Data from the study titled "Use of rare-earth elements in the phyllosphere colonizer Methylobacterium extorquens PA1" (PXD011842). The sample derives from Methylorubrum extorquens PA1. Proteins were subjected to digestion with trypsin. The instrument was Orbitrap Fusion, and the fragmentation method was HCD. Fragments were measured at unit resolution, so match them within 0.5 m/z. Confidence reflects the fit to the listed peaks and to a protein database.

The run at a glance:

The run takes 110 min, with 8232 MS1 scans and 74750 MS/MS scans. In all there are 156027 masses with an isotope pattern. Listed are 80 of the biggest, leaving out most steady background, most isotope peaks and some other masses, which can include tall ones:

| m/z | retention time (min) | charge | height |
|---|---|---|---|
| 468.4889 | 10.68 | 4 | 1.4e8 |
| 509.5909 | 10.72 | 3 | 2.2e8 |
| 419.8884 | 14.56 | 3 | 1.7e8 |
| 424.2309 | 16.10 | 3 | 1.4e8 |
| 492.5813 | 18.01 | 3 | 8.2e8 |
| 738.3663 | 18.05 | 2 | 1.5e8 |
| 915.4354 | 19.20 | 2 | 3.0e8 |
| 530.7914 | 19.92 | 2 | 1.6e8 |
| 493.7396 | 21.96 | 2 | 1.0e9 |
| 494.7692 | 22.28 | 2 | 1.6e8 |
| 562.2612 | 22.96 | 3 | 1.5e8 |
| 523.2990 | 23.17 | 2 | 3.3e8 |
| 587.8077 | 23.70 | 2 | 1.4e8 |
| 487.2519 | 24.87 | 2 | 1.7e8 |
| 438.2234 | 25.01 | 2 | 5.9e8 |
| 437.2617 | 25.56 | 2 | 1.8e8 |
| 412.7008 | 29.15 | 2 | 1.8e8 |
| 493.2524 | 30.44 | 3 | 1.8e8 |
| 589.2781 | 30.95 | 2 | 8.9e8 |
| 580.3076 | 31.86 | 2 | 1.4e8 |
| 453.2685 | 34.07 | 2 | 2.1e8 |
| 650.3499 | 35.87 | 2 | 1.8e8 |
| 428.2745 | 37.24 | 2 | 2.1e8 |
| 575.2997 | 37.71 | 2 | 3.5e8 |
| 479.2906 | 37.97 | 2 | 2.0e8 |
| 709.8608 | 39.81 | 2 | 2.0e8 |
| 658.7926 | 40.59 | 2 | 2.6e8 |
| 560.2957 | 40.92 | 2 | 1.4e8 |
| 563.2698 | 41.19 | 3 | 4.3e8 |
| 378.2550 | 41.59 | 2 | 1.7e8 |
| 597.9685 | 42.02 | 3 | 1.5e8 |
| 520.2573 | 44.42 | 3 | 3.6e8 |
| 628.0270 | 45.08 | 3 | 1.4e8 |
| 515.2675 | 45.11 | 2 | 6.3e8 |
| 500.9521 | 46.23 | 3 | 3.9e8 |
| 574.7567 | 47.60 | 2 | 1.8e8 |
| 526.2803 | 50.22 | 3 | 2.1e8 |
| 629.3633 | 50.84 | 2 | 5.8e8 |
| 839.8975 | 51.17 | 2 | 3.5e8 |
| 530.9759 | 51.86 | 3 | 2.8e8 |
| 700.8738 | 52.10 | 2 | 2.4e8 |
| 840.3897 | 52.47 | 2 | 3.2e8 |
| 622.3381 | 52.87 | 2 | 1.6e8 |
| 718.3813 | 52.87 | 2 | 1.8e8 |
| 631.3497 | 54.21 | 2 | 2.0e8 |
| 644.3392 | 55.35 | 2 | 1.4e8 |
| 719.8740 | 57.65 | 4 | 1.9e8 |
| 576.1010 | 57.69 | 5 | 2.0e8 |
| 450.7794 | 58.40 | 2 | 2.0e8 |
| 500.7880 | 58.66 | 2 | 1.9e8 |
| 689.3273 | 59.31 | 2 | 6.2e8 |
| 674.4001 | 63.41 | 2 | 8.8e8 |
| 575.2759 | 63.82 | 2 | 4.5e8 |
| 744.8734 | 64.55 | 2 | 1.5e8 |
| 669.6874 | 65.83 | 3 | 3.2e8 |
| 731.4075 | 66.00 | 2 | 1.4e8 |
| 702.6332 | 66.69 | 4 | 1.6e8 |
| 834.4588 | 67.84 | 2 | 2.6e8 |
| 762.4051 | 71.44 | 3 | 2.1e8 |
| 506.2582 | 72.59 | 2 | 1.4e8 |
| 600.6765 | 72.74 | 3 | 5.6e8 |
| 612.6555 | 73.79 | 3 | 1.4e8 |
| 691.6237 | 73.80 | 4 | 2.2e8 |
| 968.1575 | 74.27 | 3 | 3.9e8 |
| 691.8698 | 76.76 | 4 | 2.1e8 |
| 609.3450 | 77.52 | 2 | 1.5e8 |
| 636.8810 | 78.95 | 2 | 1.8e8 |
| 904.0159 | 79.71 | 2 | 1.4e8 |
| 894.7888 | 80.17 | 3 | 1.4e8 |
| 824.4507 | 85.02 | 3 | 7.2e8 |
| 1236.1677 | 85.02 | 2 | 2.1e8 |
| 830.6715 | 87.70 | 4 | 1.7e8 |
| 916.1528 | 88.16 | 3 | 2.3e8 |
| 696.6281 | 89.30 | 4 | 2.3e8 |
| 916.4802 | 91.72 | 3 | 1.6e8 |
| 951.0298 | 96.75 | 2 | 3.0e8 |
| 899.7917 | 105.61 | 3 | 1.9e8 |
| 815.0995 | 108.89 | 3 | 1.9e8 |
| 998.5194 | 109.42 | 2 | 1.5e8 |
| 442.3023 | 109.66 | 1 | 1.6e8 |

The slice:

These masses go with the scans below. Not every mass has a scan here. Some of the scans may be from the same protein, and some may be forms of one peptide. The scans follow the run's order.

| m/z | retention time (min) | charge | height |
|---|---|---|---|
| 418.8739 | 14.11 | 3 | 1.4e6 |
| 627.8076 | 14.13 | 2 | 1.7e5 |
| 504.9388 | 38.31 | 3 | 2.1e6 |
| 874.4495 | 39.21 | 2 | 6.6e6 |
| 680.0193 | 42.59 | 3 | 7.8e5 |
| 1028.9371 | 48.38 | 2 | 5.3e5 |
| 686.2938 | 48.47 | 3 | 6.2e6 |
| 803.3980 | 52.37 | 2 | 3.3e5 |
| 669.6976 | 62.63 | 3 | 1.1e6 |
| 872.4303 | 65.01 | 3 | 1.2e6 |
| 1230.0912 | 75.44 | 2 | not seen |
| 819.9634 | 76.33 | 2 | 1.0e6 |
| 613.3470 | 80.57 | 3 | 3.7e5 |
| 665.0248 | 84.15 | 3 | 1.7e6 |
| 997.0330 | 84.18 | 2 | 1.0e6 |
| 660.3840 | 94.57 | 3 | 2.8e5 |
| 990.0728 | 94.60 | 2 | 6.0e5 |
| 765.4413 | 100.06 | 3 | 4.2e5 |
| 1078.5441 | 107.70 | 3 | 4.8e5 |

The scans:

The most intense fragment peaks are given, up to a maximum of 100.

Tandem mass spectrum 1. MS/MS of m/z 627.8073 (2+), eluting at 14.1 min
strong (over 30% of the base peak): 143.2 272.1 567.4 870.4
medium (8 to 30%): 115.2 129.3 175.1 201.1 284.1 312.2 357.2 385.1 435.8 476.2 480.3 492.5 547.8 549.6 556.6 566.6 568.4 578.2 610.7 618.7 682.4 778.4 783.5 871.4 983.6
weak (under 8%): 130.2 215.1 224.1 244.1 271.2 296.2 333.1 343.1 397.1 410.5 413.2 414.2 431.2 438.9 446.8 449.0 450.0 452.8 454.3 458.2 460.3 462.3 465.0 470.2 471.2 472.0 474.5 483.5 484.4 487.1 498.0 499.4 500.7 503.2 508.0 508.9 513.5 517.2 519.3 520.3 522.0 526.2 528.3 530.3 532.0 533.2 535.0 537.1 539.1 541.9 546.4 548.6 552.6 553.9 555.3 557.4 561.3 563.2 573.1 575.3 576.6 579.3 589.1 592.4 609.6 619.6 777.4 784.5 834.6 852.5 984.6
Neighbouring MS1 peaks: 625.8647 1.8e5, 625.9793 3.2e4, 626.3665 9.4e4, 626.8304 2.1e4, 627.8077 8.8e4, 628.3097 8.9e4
Matched peaks: y1 +R (175.1), y3 +SA (333.1), y5 +PH (567.4), y6 +D (682.4), y7 +T (783.5), y8 +S (870.4), y8²⁺ (435.8), y9 +L (983.6), y9²⁺ (492.5), b2 +AA (143.2), b3 +E (272.1), b4 +L (385.1), y8-H2O (852.5), b5-H2O (454.3), b6-H2O (555.3), a2 (115.2), a3 (244.1), a4 (357.2), p-H2O²⁺ (618.7), y5 isotope (568.4), y7 isotope (784.5), y8 isotope (871.4), y9 isotope (984.6)
Best hit: AAELSTDPHSAR (confidence 0.99)
Protein: a variant or close relative of Uncharacterized protein (BK022_16385, A0A1S1P3K7, Methylorubrum extorquens)

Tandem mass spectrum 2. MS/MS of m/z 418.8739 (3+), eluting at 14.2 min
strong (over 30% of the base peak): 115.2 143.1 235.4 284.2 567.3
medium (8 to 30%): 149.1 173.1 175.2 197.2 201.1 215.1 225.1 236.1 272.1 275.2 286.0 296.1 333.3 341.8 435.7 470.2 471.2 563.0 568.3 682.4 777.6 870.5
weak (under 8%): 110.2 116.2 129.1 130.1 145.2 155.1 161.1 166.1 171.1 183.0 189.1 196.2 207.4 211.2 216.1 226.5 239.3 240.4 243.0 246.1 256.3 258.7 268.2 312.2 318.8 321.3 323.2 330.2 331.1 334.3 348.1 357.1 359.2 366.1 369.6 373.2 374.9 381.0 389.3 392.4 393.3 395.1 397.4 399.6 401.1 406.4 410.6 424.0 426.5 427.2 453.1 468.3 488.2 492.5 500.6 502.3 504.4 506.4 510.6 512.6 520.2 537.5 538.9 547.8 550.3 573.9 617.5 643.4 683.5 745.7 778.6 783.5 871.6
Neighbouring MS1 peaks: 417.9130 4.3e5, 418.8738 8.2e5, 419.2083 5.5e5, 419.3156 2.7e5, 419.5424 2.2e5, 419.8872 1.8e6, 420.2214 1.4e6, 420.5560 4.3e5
Same neutral mass as scan 1, in a different charge state and at about the same time. The peaks in common include that scan's b3, y1, y3, y5, y6, y7, y8 and y8²⁺.
Matched peaks: y1 +R (175.2), y2 +A (246.1), y3 +S (333.3), y4 +H (470.2), y5 +P (567.3), y5²⁺ (284.2), y6 +D (682.4), y6²⁺ (341.8), y7 +T (783.5), y8 +S (870.5), y8²⁺ (435.7), b2 +AA (143.1), b3 +E (272.1), a2 (115.2), y5 isotope (568.3), y6 isotope (683.5), y8 isotope (871.6)
Best hit: AAELSTDPHSAR (confidence 0.99)
Protein: a variant or close relative of Uncharacterized protein (BK022_16385, A0A1S1P3K7, Methylorubrum extorquens)

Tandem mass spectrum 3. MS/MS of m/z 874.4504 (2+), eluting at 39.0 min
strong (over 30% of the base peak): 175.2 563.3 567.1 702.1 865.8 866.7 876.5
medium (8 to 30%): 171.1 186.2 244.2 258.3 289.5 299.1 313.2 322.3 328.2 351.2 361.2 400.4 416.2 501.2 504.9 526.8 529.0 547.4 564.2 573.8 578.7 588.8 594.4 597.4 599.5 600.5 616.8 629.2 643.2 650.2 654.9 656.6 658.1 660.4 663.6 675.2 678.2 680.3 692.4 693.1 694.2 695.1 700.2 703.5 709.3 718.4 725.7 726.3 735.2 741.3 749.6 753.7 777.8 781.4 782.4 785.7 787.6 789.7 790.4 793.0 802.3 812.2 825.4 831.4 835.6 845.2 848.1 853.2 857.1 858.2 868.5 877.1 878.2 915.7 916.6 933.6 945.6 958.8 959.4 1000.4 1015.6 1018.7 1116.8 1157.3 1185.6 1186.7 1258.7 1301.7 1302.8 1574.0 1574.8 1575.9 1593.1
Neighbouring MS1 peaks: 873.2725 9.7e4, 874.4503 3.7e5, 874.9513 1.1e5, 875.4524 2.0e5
Matched peaks: nothing assigned
Best hit: none found

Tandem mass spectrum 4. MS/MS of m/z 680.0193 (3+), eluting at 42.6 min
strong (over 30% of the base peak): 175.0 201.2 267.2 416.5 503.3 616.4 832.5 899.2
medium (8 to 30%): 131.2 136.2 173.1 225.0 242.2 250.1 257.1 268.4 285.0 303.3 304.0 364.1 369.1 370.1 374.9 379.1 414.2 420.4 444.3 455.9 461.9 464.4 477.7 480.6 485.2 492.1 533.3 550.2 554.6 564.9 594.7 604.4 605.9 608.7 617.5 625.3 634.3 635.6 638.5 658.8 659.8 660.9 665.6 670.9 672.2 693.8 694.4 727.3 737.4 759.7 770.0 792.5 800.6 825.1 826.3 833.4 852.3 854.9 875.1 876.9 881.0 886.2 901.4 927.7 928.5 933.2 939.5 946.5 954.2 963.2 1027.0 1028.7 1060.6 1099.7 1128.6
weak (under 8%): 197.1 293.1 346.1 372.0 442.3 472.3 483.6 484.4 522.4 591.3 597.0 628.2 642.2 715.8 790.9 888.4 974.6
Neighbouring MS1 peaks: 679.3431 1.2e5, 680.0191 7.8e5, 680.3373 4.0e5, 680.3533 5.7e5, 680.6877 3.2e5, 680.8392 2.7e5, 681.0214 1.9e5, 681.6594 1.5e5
Matched peaks: nothing assigned
Best hit: none found

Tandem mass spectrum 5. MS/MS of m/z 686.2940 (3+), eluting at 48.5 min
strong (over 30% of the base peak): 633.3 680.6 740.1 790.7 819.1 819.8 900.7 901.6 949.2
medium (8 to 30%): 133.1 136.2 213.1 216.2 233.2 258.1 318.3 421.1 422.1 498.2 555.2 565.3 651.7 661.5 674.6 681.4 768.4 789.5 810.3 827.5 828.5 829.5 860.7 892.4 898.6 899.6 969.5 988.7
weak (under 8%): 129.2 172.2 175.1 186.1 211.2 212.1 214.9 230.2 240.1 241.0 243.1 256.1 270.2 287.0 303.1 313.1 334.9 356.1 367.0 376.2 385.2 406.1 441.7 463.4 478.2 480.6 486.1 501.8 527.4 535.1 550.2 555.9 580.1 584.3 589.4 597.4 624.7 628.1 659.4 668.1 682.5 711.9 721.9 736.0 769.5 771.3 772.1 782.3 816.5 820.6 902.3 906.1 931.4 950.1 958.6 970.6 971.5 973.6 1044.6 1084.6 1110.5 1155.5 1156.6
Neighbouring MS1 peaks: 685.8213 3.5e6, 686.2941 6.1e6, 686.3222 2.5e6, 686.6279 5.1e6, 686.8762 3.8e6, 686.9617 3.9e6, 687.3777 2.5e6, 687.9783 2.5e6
Matched peaks: y1 +R (175.1), y3 +YC[Carbamidomethyl] (498.2), y4 +V (597.4), y6 +GN (768.4), y7 +Y (931.4), y11²⁺ (740.1), y12²⁺ +T (790.7), y13²⁺ +G (819.1), y14²⁺ +Y (900.7), y15²⁺ +P (949.2), y15³⁺ (633.3), b2 +C[Carbamidomethyl]P (258.1), b3 +Y (421.1), b4 +G (478.2), y2-NH3 (318.3), a1 (133.1), a2 (230.2), b9-NH3²⁺ or b9-H2O²⁺ (555.2), p-H2O³⁺ (680.6), immonium Y (136.2), y6 isotope (769.5)
Best hit: C[Carbamidomethyl]PYGTFRDEYGNVYC[Carbamidomethyl]R (confidence 0.99)
Protein: Glycine zipper domain-containing protein (KEC54_04725, A0AAX3WHR9, Methylorubrum extorquens)

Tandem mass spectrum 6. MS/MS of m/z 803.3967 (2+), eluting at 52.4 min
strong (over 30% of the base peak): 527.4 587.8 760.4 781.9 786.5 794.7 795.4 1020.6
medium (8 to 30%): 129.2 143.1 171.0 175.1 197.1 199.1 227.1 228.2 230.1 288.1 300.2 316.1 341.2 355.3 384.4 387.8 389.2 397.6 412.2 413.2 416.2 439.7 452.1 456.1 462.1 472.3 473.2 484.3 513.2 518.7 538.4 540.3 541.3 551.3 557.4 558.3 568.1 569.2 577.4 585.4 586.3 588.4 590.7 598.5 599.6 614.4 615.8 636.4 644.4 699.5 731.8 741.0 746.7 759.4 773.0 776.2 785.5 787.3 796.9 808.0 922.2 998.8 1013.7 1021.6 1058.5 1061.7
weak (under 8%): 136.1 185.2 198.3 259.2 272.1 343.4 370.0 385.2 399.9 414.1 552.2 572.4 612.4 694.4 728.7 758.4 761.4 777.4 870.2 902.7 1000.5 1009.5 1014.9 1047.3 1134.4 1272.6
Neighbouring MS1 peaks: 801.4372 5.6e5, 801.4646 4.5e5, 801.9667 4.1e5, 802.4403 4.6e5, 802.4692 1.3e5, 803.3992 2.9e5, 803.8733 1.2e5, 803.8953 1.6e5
Matched peaks: y1 +R (175.1), y5 (527.4), y6 +A (598.5), y10 (1020.6), b2 +ND (230.1), b4 +DA (416.2), b5 +G (473.2), b6 +L (586.3), b5-NH3 (456.1), y10 isotope (1021.6)
Best hit: NDDAGLPEPVAPPASR (confidence 0.99)
Protein: Abasic site processing protein (KEC54_24140, A0AAX3WD53, Methylorubrum extorquens)

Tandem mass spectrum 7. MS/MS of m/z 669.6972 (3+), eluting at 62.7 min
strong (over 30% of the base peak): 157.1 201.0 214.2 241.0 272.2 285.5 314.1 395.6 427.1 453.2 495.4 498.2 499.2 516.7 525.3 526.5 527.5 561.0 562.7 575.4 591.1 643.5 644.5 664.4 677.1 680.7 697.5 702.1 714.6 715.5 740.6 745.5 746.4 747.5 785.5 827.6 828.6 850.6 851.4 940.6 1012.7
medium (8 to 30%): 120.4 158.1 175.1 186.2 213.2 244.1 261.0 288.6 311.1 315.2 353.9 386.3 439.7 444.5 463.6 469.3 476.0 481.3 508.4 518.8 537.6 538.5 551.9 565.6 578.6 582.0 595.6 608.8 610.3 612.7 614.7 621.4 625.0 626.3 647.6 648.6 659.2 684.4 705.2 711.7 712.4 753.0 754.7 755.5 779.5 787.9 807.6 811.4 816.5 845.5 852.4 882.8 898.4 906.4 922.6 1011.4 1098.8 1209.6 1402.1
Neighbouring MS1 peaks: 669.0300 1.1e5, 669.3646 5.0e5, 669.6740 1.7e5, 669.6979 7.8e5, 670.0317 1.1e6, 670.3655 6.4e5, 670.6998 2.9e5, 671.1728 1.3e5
Matched peaks: y1 +R (175.1), y2 +P (272.2), y4 +TA (444.5), y7 +GAA (643.5), y8 +A (714.6), y9 +I (827.6), y10 +A (898.4), y12 +GG (1012.7), y19²⁺ (755.5), b2 +[Carbamidomethyl]-AG (186.2), b4 +GA (314.1), b8 (626.3), b9 +A (697.5), b16²⁺ (591.1), b19²⁺ +IAG (711.7), b16-H2O²⁺ (582.0), y9 isotope (828.6)
Best hit: [Carbamidomethyl]-AGGALAGAAIGGAGGAIAGAATAPR (confidence 0.70)
Protein: Glycine zipper domain-containing protein (KEC54_04725, A0AAX3WHR9, Methylorubrum extorquens), if the peptide is right

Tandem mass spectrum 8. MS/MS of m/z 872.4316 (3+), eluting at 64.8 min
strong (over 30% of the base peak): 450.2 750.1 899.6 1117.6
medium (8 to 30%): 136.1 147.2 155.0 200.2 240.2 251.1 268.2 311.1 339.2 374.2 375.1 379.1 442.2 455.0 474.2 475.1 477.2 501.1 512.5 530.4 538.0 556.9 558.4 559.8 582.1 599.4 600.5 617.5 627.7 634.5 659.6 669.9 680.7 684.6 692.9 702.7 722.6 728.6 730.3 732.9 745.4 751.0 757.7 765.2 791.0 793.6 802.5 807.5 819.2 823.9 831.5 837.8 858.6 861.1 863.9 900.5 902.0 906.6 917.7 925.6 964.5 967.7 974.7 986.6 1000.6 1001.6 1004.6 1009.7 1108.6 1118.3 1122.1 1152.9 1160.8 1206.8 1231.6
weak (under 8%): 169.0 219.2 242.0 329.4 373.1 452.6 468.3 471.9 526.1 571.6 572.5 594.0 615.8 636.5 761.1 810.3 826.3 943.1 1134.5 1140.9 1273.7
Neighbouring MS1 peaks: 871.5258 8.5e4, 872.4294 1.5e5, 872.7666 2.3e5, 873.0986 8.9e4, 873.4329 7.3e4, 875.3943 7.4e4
Matched peaks: y6 (745.4), y7 +G (802.5), y8 +P (899.6), y9 +T (1000.6), y11 +AC[Carbamidomethyl] (1231.6), y14²⁺ +PGI (750.1), b9 (1004.6), b10 +L (1117.6), b12²⁺ +PG (636.5), b14²⁺ +IA (728.6), y8²⁺ or b8-H2O²⁺ (450.2), y8 isotope (900.5)
Best hit: RIGEETAC[Carbamidomethyl]SLPGIAC[Carbamidomethyl]TPGPVTC[Carbamidomethyl]LR (confidence 0.90)
Protein: Uncharacterized protein (BK022_16385, A0A1S1P3K7, Methylorubrum extorquens)

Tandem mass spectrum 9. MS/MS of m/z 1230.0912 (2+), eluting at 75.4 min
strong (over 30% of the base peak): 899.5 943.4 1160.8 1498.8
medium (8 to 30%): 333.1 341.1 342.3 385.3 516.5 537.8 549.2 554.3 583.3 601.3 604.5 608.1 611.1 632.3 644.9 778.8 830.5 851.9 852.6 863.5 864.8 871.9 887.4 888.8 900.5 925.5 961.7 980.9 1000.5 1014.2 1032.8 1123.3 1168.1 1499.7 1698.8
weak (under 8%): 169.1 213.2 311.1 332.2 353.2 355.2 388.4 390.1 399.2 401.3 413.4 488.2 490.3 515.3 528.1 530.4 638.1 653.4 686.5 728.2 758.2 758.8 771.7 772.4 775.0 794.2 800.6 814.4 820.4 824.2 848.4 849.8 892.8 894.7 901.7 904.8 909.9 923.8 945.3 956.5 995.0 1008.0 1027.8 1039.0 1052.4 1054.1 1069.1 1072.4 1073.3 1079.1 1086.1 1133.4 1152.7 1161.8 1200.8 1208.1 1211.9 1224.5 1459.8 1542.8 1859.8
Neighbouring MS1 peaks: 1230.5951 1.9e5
Against scan 8, the neutral mass is about 156.11 Da lighter. Recurring here: that scan's y8 and y9. Shifted by that mass: scan 8's b9 to 848.4 (b8 here), b10 to 961.7 (b9 here).
Matched peaks: y4 (549.2), y8 (899.5), y9 +T (1000.5), y10 +C[Carbamidomethyl] (1160.8), y14 (1498.8), y16 +SL (1698.8), b5 (530.4), b6 +A (601.3), b8 +C[Carbamidomethyl]S (848.4), b9 +L (961.7), b14 (1459.8), b6-H2O (583.3), b8-H2O (830.5), b9-H2O (943.4), b15-H2O (1542.8), a4 (401.3), a8 (820.4), y8 isotope (900.5), y10 isotope (1161.8), y14 isotope (1499.7)
Best hit: IGEETAC[Carbamidomethyl]SLPGIAC[Carbamidomethyl]TPGPVTC[Carbamidomethyl]LR (confidence 0.90)
Protein: Uncharacterized protein (BK022_16385, A0A1S1P3K7, Methylorubrum extorquens)

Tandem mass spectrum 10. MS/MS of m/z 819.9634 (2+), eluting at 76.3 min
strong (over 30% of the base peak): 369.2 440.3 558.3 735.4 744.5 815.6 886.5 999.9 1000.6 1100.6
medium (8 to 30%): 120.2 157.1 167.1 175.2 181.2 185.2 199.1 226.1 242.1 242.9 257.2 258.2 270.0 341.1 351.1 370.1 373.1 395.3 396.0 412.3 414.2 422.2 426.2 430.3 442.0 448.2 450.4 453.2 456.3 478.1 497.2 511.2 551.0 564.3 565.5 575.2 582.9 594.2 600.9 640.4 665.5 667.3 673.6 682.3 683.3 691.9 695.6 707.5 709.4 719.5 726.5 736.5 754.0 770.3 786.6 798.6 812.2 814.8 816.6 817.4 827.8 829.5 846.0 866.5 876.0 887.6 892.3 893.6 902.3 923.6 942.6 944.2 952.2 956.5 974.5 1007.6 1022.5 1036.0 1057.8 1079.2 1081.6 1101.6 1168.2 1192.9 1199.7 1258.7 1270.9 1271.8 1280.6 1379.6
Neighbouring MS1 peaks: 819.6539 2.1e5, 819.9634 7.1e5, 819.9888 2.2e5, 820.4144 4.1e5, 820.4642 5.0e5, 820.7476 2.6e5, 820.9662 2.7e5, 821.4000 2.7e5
Matched peaks: y1 +R (175.2), y4 +LAA (430.3), y6 +GA (558.3), y8 +AD (744.5), y9 +A (815.6), y10 +A (886.5), y12 +TL (1100.6), y12²⁺ (551.0), y13 +V (1199.7), y14 +A (1270.9), b4 (369.2), b5 +A (440.3), b7 +VT (640.4), b12 (1081.6), y1-H2O (157.1), b5-H2O (422.2), a5 or y4-H2O (412.3), b4 isotope (370.1), y9 isotope (816.6), y10 isotope (887.6), y12 isotope (1101.6), y14 isotope (1271.8)
Best hit: GLPTAVTLAAADGALAAR (confidence 0.99)
Protein: Glycerol-3-phosphate dehydrogenase [NAD(P)+] (gpsA, A0AAX3WHC7, Methylorubrum extorquens)

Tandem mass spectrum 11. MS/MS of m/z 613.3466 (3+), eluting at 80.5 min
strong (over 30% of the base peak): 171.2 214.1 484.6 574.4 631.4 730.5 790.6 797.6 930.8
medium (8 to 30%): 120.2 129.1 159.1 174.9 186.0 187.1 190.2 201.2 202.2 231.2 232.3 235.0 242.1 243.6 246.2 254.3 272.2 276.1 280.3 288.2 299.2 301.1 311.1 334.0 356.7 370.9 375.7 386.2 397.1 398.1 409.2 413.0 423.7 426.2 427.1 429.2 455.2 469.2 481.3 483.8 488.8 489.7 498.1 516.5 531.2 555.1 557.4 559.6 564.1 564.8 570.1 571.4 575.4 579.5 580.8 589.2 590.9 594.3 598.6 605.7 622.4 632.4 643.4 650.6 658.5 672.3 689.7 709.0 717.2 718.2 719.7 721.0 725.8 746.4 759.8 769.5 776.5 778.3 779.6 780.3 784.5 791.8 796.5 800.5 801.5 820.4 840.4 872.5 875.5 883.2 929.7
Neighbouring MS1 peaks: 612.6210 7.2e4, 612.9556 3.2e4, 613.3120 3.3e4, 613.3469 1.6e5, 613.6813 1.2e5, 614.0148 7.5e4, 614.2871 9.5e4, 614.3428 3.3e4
Matched peaks: y6 (574.4), y7 +G (631.4), y8 +V (730.5), y9 +A (801.5), y10 +A (872.5), b1 +[Carbamidomethyl]-A (129.1), b3 +LG (299.2), b10 (796.5), b12²⁺ +LG (483.8), y4-H2O (386.2), y6-NH3 (557.4), y9-NH3 (784.5), b5-H2O (409.2), y2-H2O or a2 (214.1), y6 isotope (575.4), y7 isotope (632.4)
Best hit: [Carbamidomethyl]-ALGGAALGAGLGAAVGGLATGR (confidence 0.80)
Protein: Glycine zipper domain-containing protein (KEC54_04725, A0AAX3WHR9, Methylorubrum extorquens), if the peptide is right

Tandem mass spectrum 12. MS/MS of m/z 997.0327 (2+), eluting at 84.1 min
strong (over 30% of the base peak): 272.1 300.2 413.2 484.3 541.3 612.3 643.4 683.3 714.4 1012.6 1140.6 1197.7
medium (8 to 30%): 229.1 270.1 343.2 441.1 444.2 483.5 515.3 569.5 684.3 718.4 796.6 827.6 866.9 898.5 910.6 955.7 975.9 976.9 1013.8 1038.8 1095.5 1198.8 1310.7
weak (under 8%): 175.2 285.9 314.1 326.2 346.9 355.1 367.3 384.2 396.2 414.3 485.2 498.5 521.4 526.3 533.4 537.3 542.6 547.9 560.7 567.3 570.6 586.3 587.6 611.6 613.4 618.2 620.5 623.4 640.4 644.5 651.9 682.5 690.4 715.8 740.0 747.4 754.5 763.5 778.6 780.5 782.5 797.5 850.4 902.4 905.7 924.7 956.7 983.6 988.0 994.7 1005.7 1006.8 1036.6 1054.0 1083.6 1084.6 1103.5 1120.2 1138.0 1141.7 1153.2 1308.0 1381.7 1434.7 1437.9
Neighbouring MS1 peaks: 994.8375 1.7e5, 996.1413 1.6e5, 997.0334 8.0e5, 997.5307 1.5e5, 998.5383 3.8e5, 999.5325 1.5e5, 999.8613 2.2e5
Matched peaks: y1 +R (175.2), y2 +P (272.1), y3 +A (343.2), y4 +T (444.2), y5 +A (515.3), y6 +A (586.3), y7 +G (643.4), y8 +A (714.4), y9 +I (827.6), y10 +A (898.5), y11 +G (955.7), y12 +G (1012.6), y13 +A (1083.6), y14 +G (1140.6), y15 +G (1197.7), y16 +I (1310.7), y17 +A (1381.7), b3 +[Carbamyl]-AGG (229.1), b4 +A (300.2), b5 +L (413.2), b6 +A (484.3), b7 +G (541.3), b8 +A (612.3), b9 +A (683.3), b10 +I (796.6), b12 +GG (910.6), b15 +AGG (1095.5), y3-NH3 (326.2), y12-H2O (994.7), y18-H2O (1434.7), p-H2O²⁺ (988.0), b5 isotope (414.3), b6 isotope (485.2), b8 isotope (613.4), y7 isotope (644.5), b9 isotope (684.3), b10 isotope (797.5), y11 isotope (956.7), y12 isotope (1013.8), y14 isotope (1141.7), y15 isotope (1198.8)
Best hit: [Carbamyl]-AGGALAGAAIGGAGGAIAGAATAPR (confidence 0.90)
Protein: Glycine zipper domain-containing protein (KEC54_04725, A0AAX3WHR9, Methylorubrum extorquens)

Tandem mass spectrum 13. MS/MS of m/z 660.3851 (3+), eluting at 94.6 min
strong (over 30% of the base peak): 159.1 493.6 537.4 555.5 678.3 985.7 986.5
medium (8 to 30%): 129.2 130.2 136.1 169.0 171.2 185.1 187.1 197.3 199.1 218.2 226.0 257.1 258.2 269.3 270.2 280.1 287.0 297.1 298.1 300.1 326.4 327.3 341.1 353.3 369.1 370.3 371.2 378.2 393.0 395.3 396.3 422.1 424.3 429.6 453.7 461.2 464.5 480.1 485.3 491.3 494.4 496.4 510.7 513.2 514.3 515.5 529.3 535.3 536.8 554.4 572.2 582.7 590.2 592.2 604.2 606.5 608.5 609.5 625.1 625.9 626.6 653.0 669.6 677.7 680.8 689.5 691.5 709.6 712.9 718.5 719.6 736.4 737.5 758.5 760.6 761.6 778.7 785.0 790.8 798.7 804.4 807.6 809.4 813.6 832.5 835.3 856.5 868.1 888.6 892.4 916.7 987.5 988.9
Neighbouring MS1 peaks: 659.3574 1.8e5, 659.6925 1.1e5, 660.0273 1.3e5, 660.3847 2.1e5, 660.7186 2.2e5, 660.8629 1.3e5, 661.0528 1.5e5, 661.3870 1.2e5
Matched peaks: y2 +AK (218.2), y4 +LC[Carbamidomethyl] (491.3), y6 +VV (689.5), y7 +A (760.6), y9 +GA (888.6), y10 +P (985.7), y10²⁺ (493.6), y14²⁺ (677.7), b2 +SV (187.1), b6 (555.5), b7 +A (626.6), y1-H2O (129.2), y1-NH3 (130.2), y8-H2O (813.6), b4-H2O (353.3), b7-H2O (608.5), a2 (159.1), b6-H2O or b12-H2O²⁺ (537.4)
Best hit: SVLAALAPSLAPGAAVVLC[Carbamidomethyl]AK (confidence 0.99)
Protein: Glycerol-3-phosphate dehydrogenase [NAD(P)+] (gpsA, A0AAX3WHC7, Methylorubrum extorquens)

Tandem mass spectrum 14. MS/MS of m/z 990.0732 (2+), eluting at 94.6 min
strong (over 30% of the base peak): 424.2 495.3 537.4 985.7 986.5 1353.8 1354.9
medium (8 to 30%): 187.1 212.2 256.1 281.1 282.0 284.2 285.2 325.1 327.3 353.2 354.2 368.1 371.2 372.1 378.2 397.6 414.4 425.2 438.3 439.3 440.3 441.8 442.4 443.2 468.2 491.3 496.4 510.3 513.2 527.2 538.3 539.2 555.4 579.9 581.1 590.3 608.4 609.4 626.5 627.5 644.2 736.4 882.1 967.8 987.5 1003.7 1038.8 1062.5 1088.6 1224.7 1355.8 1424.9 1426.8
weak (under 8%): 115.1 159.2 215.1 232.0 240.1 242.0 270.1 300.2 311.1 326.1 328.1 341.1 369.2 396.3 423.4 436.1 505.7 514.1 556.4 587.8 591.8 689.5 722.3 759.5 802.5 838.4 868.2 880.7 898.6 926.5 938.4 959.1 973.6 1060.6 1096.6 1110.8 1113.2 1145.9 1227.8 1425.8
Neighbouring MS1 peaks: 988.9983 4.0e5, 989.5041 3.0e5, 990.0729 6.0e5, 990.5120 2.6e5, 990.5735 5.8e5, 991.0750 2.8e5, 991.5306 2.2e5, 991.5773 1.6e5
Same neutral mass as scan 13, in a different charge state and at about the same time. The peaks in common include that scan's b2, b6, b7, y4, y6 and y10.
Matched peaks: y3 +C[Carbamidomethyl]AK (378.2), y4 +L (491.3), y5 +V (590.3), y6 +V (689.5), y10 (985.7), y14 (1353.8), y15 +A (1424.9), b2 +SV (187.1), b3 +L (300.2), b4 +A (371.2), b5 +A (442.4), b6 +L (555.4), b7 +A (626.5), b4-H2O (353.2), b5-H2O (424.2), b6-H2O (537.4), b7-H2O (608.4), a2 (159.2), a5 (414.4), b5-H2O isotope (425.2), b6-H2O isotope (538.3), b6 isotope (556.4), b7-H2O isotope (609.4), y14 isotope (1354.9), y15 isotope (1425.8)
Best hit: SVLAALAPSLAPGAAVVLC[Carbamidomethyl]AK (confidence 0.99)
Protein: Glycerol-3-phosphate dehydrogenase [NAD(P)+] (gpsA, A0AAX3WHC7, Methylorubrum extorquens)

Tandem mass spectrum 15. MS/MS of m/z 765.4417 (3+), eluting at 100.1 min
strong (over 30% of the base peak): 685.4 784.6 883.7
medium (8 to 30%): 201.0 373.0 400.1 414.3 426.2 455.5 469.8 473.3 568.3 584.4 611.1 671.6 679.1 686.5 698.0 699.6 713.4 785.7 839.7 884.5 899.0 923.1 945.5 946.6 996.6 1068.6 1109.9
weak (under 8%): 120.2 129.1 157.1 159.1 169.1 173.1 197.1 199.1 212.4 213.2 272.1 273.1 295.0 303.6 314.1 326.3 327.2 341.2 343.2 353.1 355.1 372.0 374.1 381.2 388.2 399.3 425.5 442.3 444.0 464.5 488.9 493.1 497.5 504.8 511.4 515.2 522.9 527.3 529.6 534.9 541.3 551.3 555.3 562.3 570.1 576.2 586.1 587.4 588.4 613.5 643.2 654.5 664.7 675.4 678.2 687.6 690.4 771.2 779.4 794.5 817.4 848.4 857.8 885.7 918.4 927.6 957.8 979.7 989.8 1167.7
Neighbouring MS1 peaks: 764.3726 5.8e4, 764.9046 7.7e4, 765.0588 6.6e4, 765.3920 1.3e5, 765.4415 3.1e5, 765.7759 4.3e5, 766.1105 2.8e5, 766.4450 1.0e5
Matched peaks: y6 (685.4), y7 +V (784.6), y8 +V (883.7), y9 +L (996.6), y10 +L (1109.9), b2 +AT (173.1), b4 +AE (373.0), b6 +AA (515.2), b8 +AL (699.6), b5-H2O (426.2), b7-H2O (568.3), b13-H2O (1068.6), b14-H2O²⁺ (584.4), y6 isotope (686.5), y7 isotope (785.7), y8 isotope (884.5)
Best hit: ATAEAAALASAGTVLLVVPAQTLR (confidence 0.99)
Protein: Glycerol-3-phosphate dehydrogenase [NAD(P)+] (gpsA, A0AAX3WHC7, Methylorubrum extorquens)

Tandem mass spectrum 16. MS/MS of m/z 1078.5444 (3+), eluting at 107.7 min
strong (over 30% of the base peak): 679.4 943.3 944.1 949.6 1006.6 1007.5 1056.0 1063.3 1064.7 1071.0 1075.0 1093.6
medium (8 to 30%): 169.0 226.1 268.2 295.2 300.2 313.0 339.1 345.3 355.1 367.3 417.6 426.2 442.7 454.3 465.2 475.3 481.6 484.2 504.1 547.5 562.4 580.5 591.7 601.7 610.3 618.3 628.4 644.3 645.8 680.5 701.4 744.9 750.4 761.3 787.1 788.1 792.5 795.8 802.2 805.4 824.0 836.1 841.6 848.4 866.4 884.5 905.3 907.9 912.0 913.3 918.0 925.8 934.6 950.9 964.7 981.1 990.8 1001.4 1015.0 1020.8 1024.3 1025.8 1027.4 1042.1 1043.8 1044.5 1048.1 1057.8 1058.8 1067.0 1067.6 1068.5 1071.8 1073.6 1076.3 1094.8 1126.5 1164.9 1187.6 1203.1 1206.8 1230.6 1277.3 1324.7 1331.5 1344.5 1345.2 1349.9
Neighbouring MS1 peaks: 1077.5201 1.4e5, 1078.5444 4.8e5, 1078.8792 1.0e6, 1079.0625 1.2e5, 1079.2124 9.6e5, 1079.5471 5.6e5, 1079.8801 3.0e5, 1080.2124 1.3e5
Matched peaks: y3 +VAR (345.3), y6 +ASD (618.3), y9 +PSF (949.6), y10 +G (1006.6), y11 +S (1093.6), y12 +L (1206.8), y16²⁺ (787.1), y20²⁺ (943.3), b9 (866.4), b17²⁺ (788.1), b23²⁺ (1071.0), b29²⁺ (1344.5), b9-H2O (848.4), y5 or y11²⁺ (547.5), y10 isotope (1007.5), y11 isotope (1094.8)
Best hit: GSDAFMSAVAAEVLPAGSPVAVLSGPSFASDVAR (confidence 0.90)
Protein: Glycerol-3-phosphate dehydrogenase [NAD(P)+] (gpsA, A0AAX3WHC7, Methylorubrum extorquens)

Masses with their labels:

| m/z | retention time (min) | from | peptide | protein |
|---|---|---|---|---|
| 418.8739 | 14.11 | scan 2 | AAELSTDPHSAR | a variant or close relative of Uncharacterized protein (A0A1S1P3K7) |
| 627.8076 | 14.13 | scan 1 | AAELSTDPHSAR | a variant or close relative of Uncharacterized protein (A0A1S1P3K7) |
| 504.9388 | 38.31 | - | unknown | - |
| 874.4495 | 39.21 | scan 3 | unknown | - |
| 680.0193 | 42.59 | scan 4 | unknown | - |
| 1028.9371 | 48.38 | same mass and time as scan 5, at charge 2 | C[Carbamidomethyl]PYGTFRDEYGNVYC[Carbamidomethyl]R | Glycine zipper domain-containing protein (A0AAX3WHR9) |
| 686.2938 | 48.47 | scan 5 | C[Carbamidomethyl]PYGTFRDEYGNVYC[Carbamidomethyl]R | Glycine zipper domain-containing protein (A0AAX3WHR9) |
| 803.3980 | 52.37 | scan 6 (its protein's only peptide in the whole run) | NDDAGLPEPVAPPASR | Abasic site processing protein (A0AAX3WD53) (rests on one peptide) |
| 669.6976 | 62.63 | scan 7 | [Carbamidomethyl]-AGGALAGAAIGGAGGAIAGAATAPR (uncertain) | Glycine zipper domain-containing protein (A0AAX3WHR9), if the peptide is right |
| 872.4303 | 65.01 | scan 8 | RIGEETAC[Carbamidomethyl]SLPGIAC[Carbamidomethyl]TPGPVTC[Carbamidomethyl]LR | Uncharacterized protein (A0A1S1P3K7) |
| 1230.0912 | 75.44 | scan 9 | IGEETAC[Carbamidomethyl]SLPGIAC[Carbamidomethyl]TPGPVTC[Carbamidomethyl]LR | Uncharacterized protein (A0A1S1P3K7) |
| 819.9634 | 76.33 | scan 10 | GLPTAVTLAAADGALAAR | gpsA |
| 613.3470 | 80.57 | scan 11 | [Carbamidomethyl]-ALGGAALGAGLGAAVGGLATGR (uncertain) | Glycine zipper domain-containing protein (A0AAX3WHR9), if the peptide is right |
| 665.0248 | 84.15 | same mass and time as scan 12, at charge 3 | [Carbamyl]-AGGALAGAAIGGAGGAIAGAATAPR | Glycine zipper domain-containing protein (A0AAX3WHR9) |
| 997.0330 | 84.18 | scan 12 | [Carbamyl]-AGGALAGAAIGGAGGAIAGAATAPR | Glycine zipper domain-containing protein (A0AAX3WHR9) |
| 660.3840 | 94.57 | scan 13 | SVLAALAPSLAPGAAVVLC[Carbamidomethyl]AK | gpsA |
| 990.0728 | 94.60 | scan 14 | SVLAALAPSLAPGAAVVLC[Carbamidomethyl]AK | gpsA |
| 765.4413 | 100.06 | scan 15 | ATAEAAALASAGTVLLVVPAQTLR | gpsA |
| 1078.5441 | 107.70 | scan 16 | GSDAFMSAVAAEVLPAGSPVAVLSGPSFASDVAR | gpsA |

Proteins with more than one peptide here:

- Scans 1, 2, 8 and 9: 3 peptides of Uncharacterized protein (BK022_16385, A0A1S1P3K7, Methylorubrum extorquens) or of its close relatives.
- Scans 5 and 12: 2 peptides of Glycine zipper domain-containing protein (KEC54_04725, A0AAX3WHR9, Methylorubrum extorquens). These scans cover residues 49-89 of its 89 residues. Scans 7 and 11 may belong here too.
- Scans 10, 13, 14, 15 and 16: 4 peptides of Glycerol-3-phosphate dehydrogenase [NAD(P)+] (gpsA, A0AAX3WHC7, Methylorubrum extorquens). These scans cover residues 73-117 and 122-173 of its 341 residues.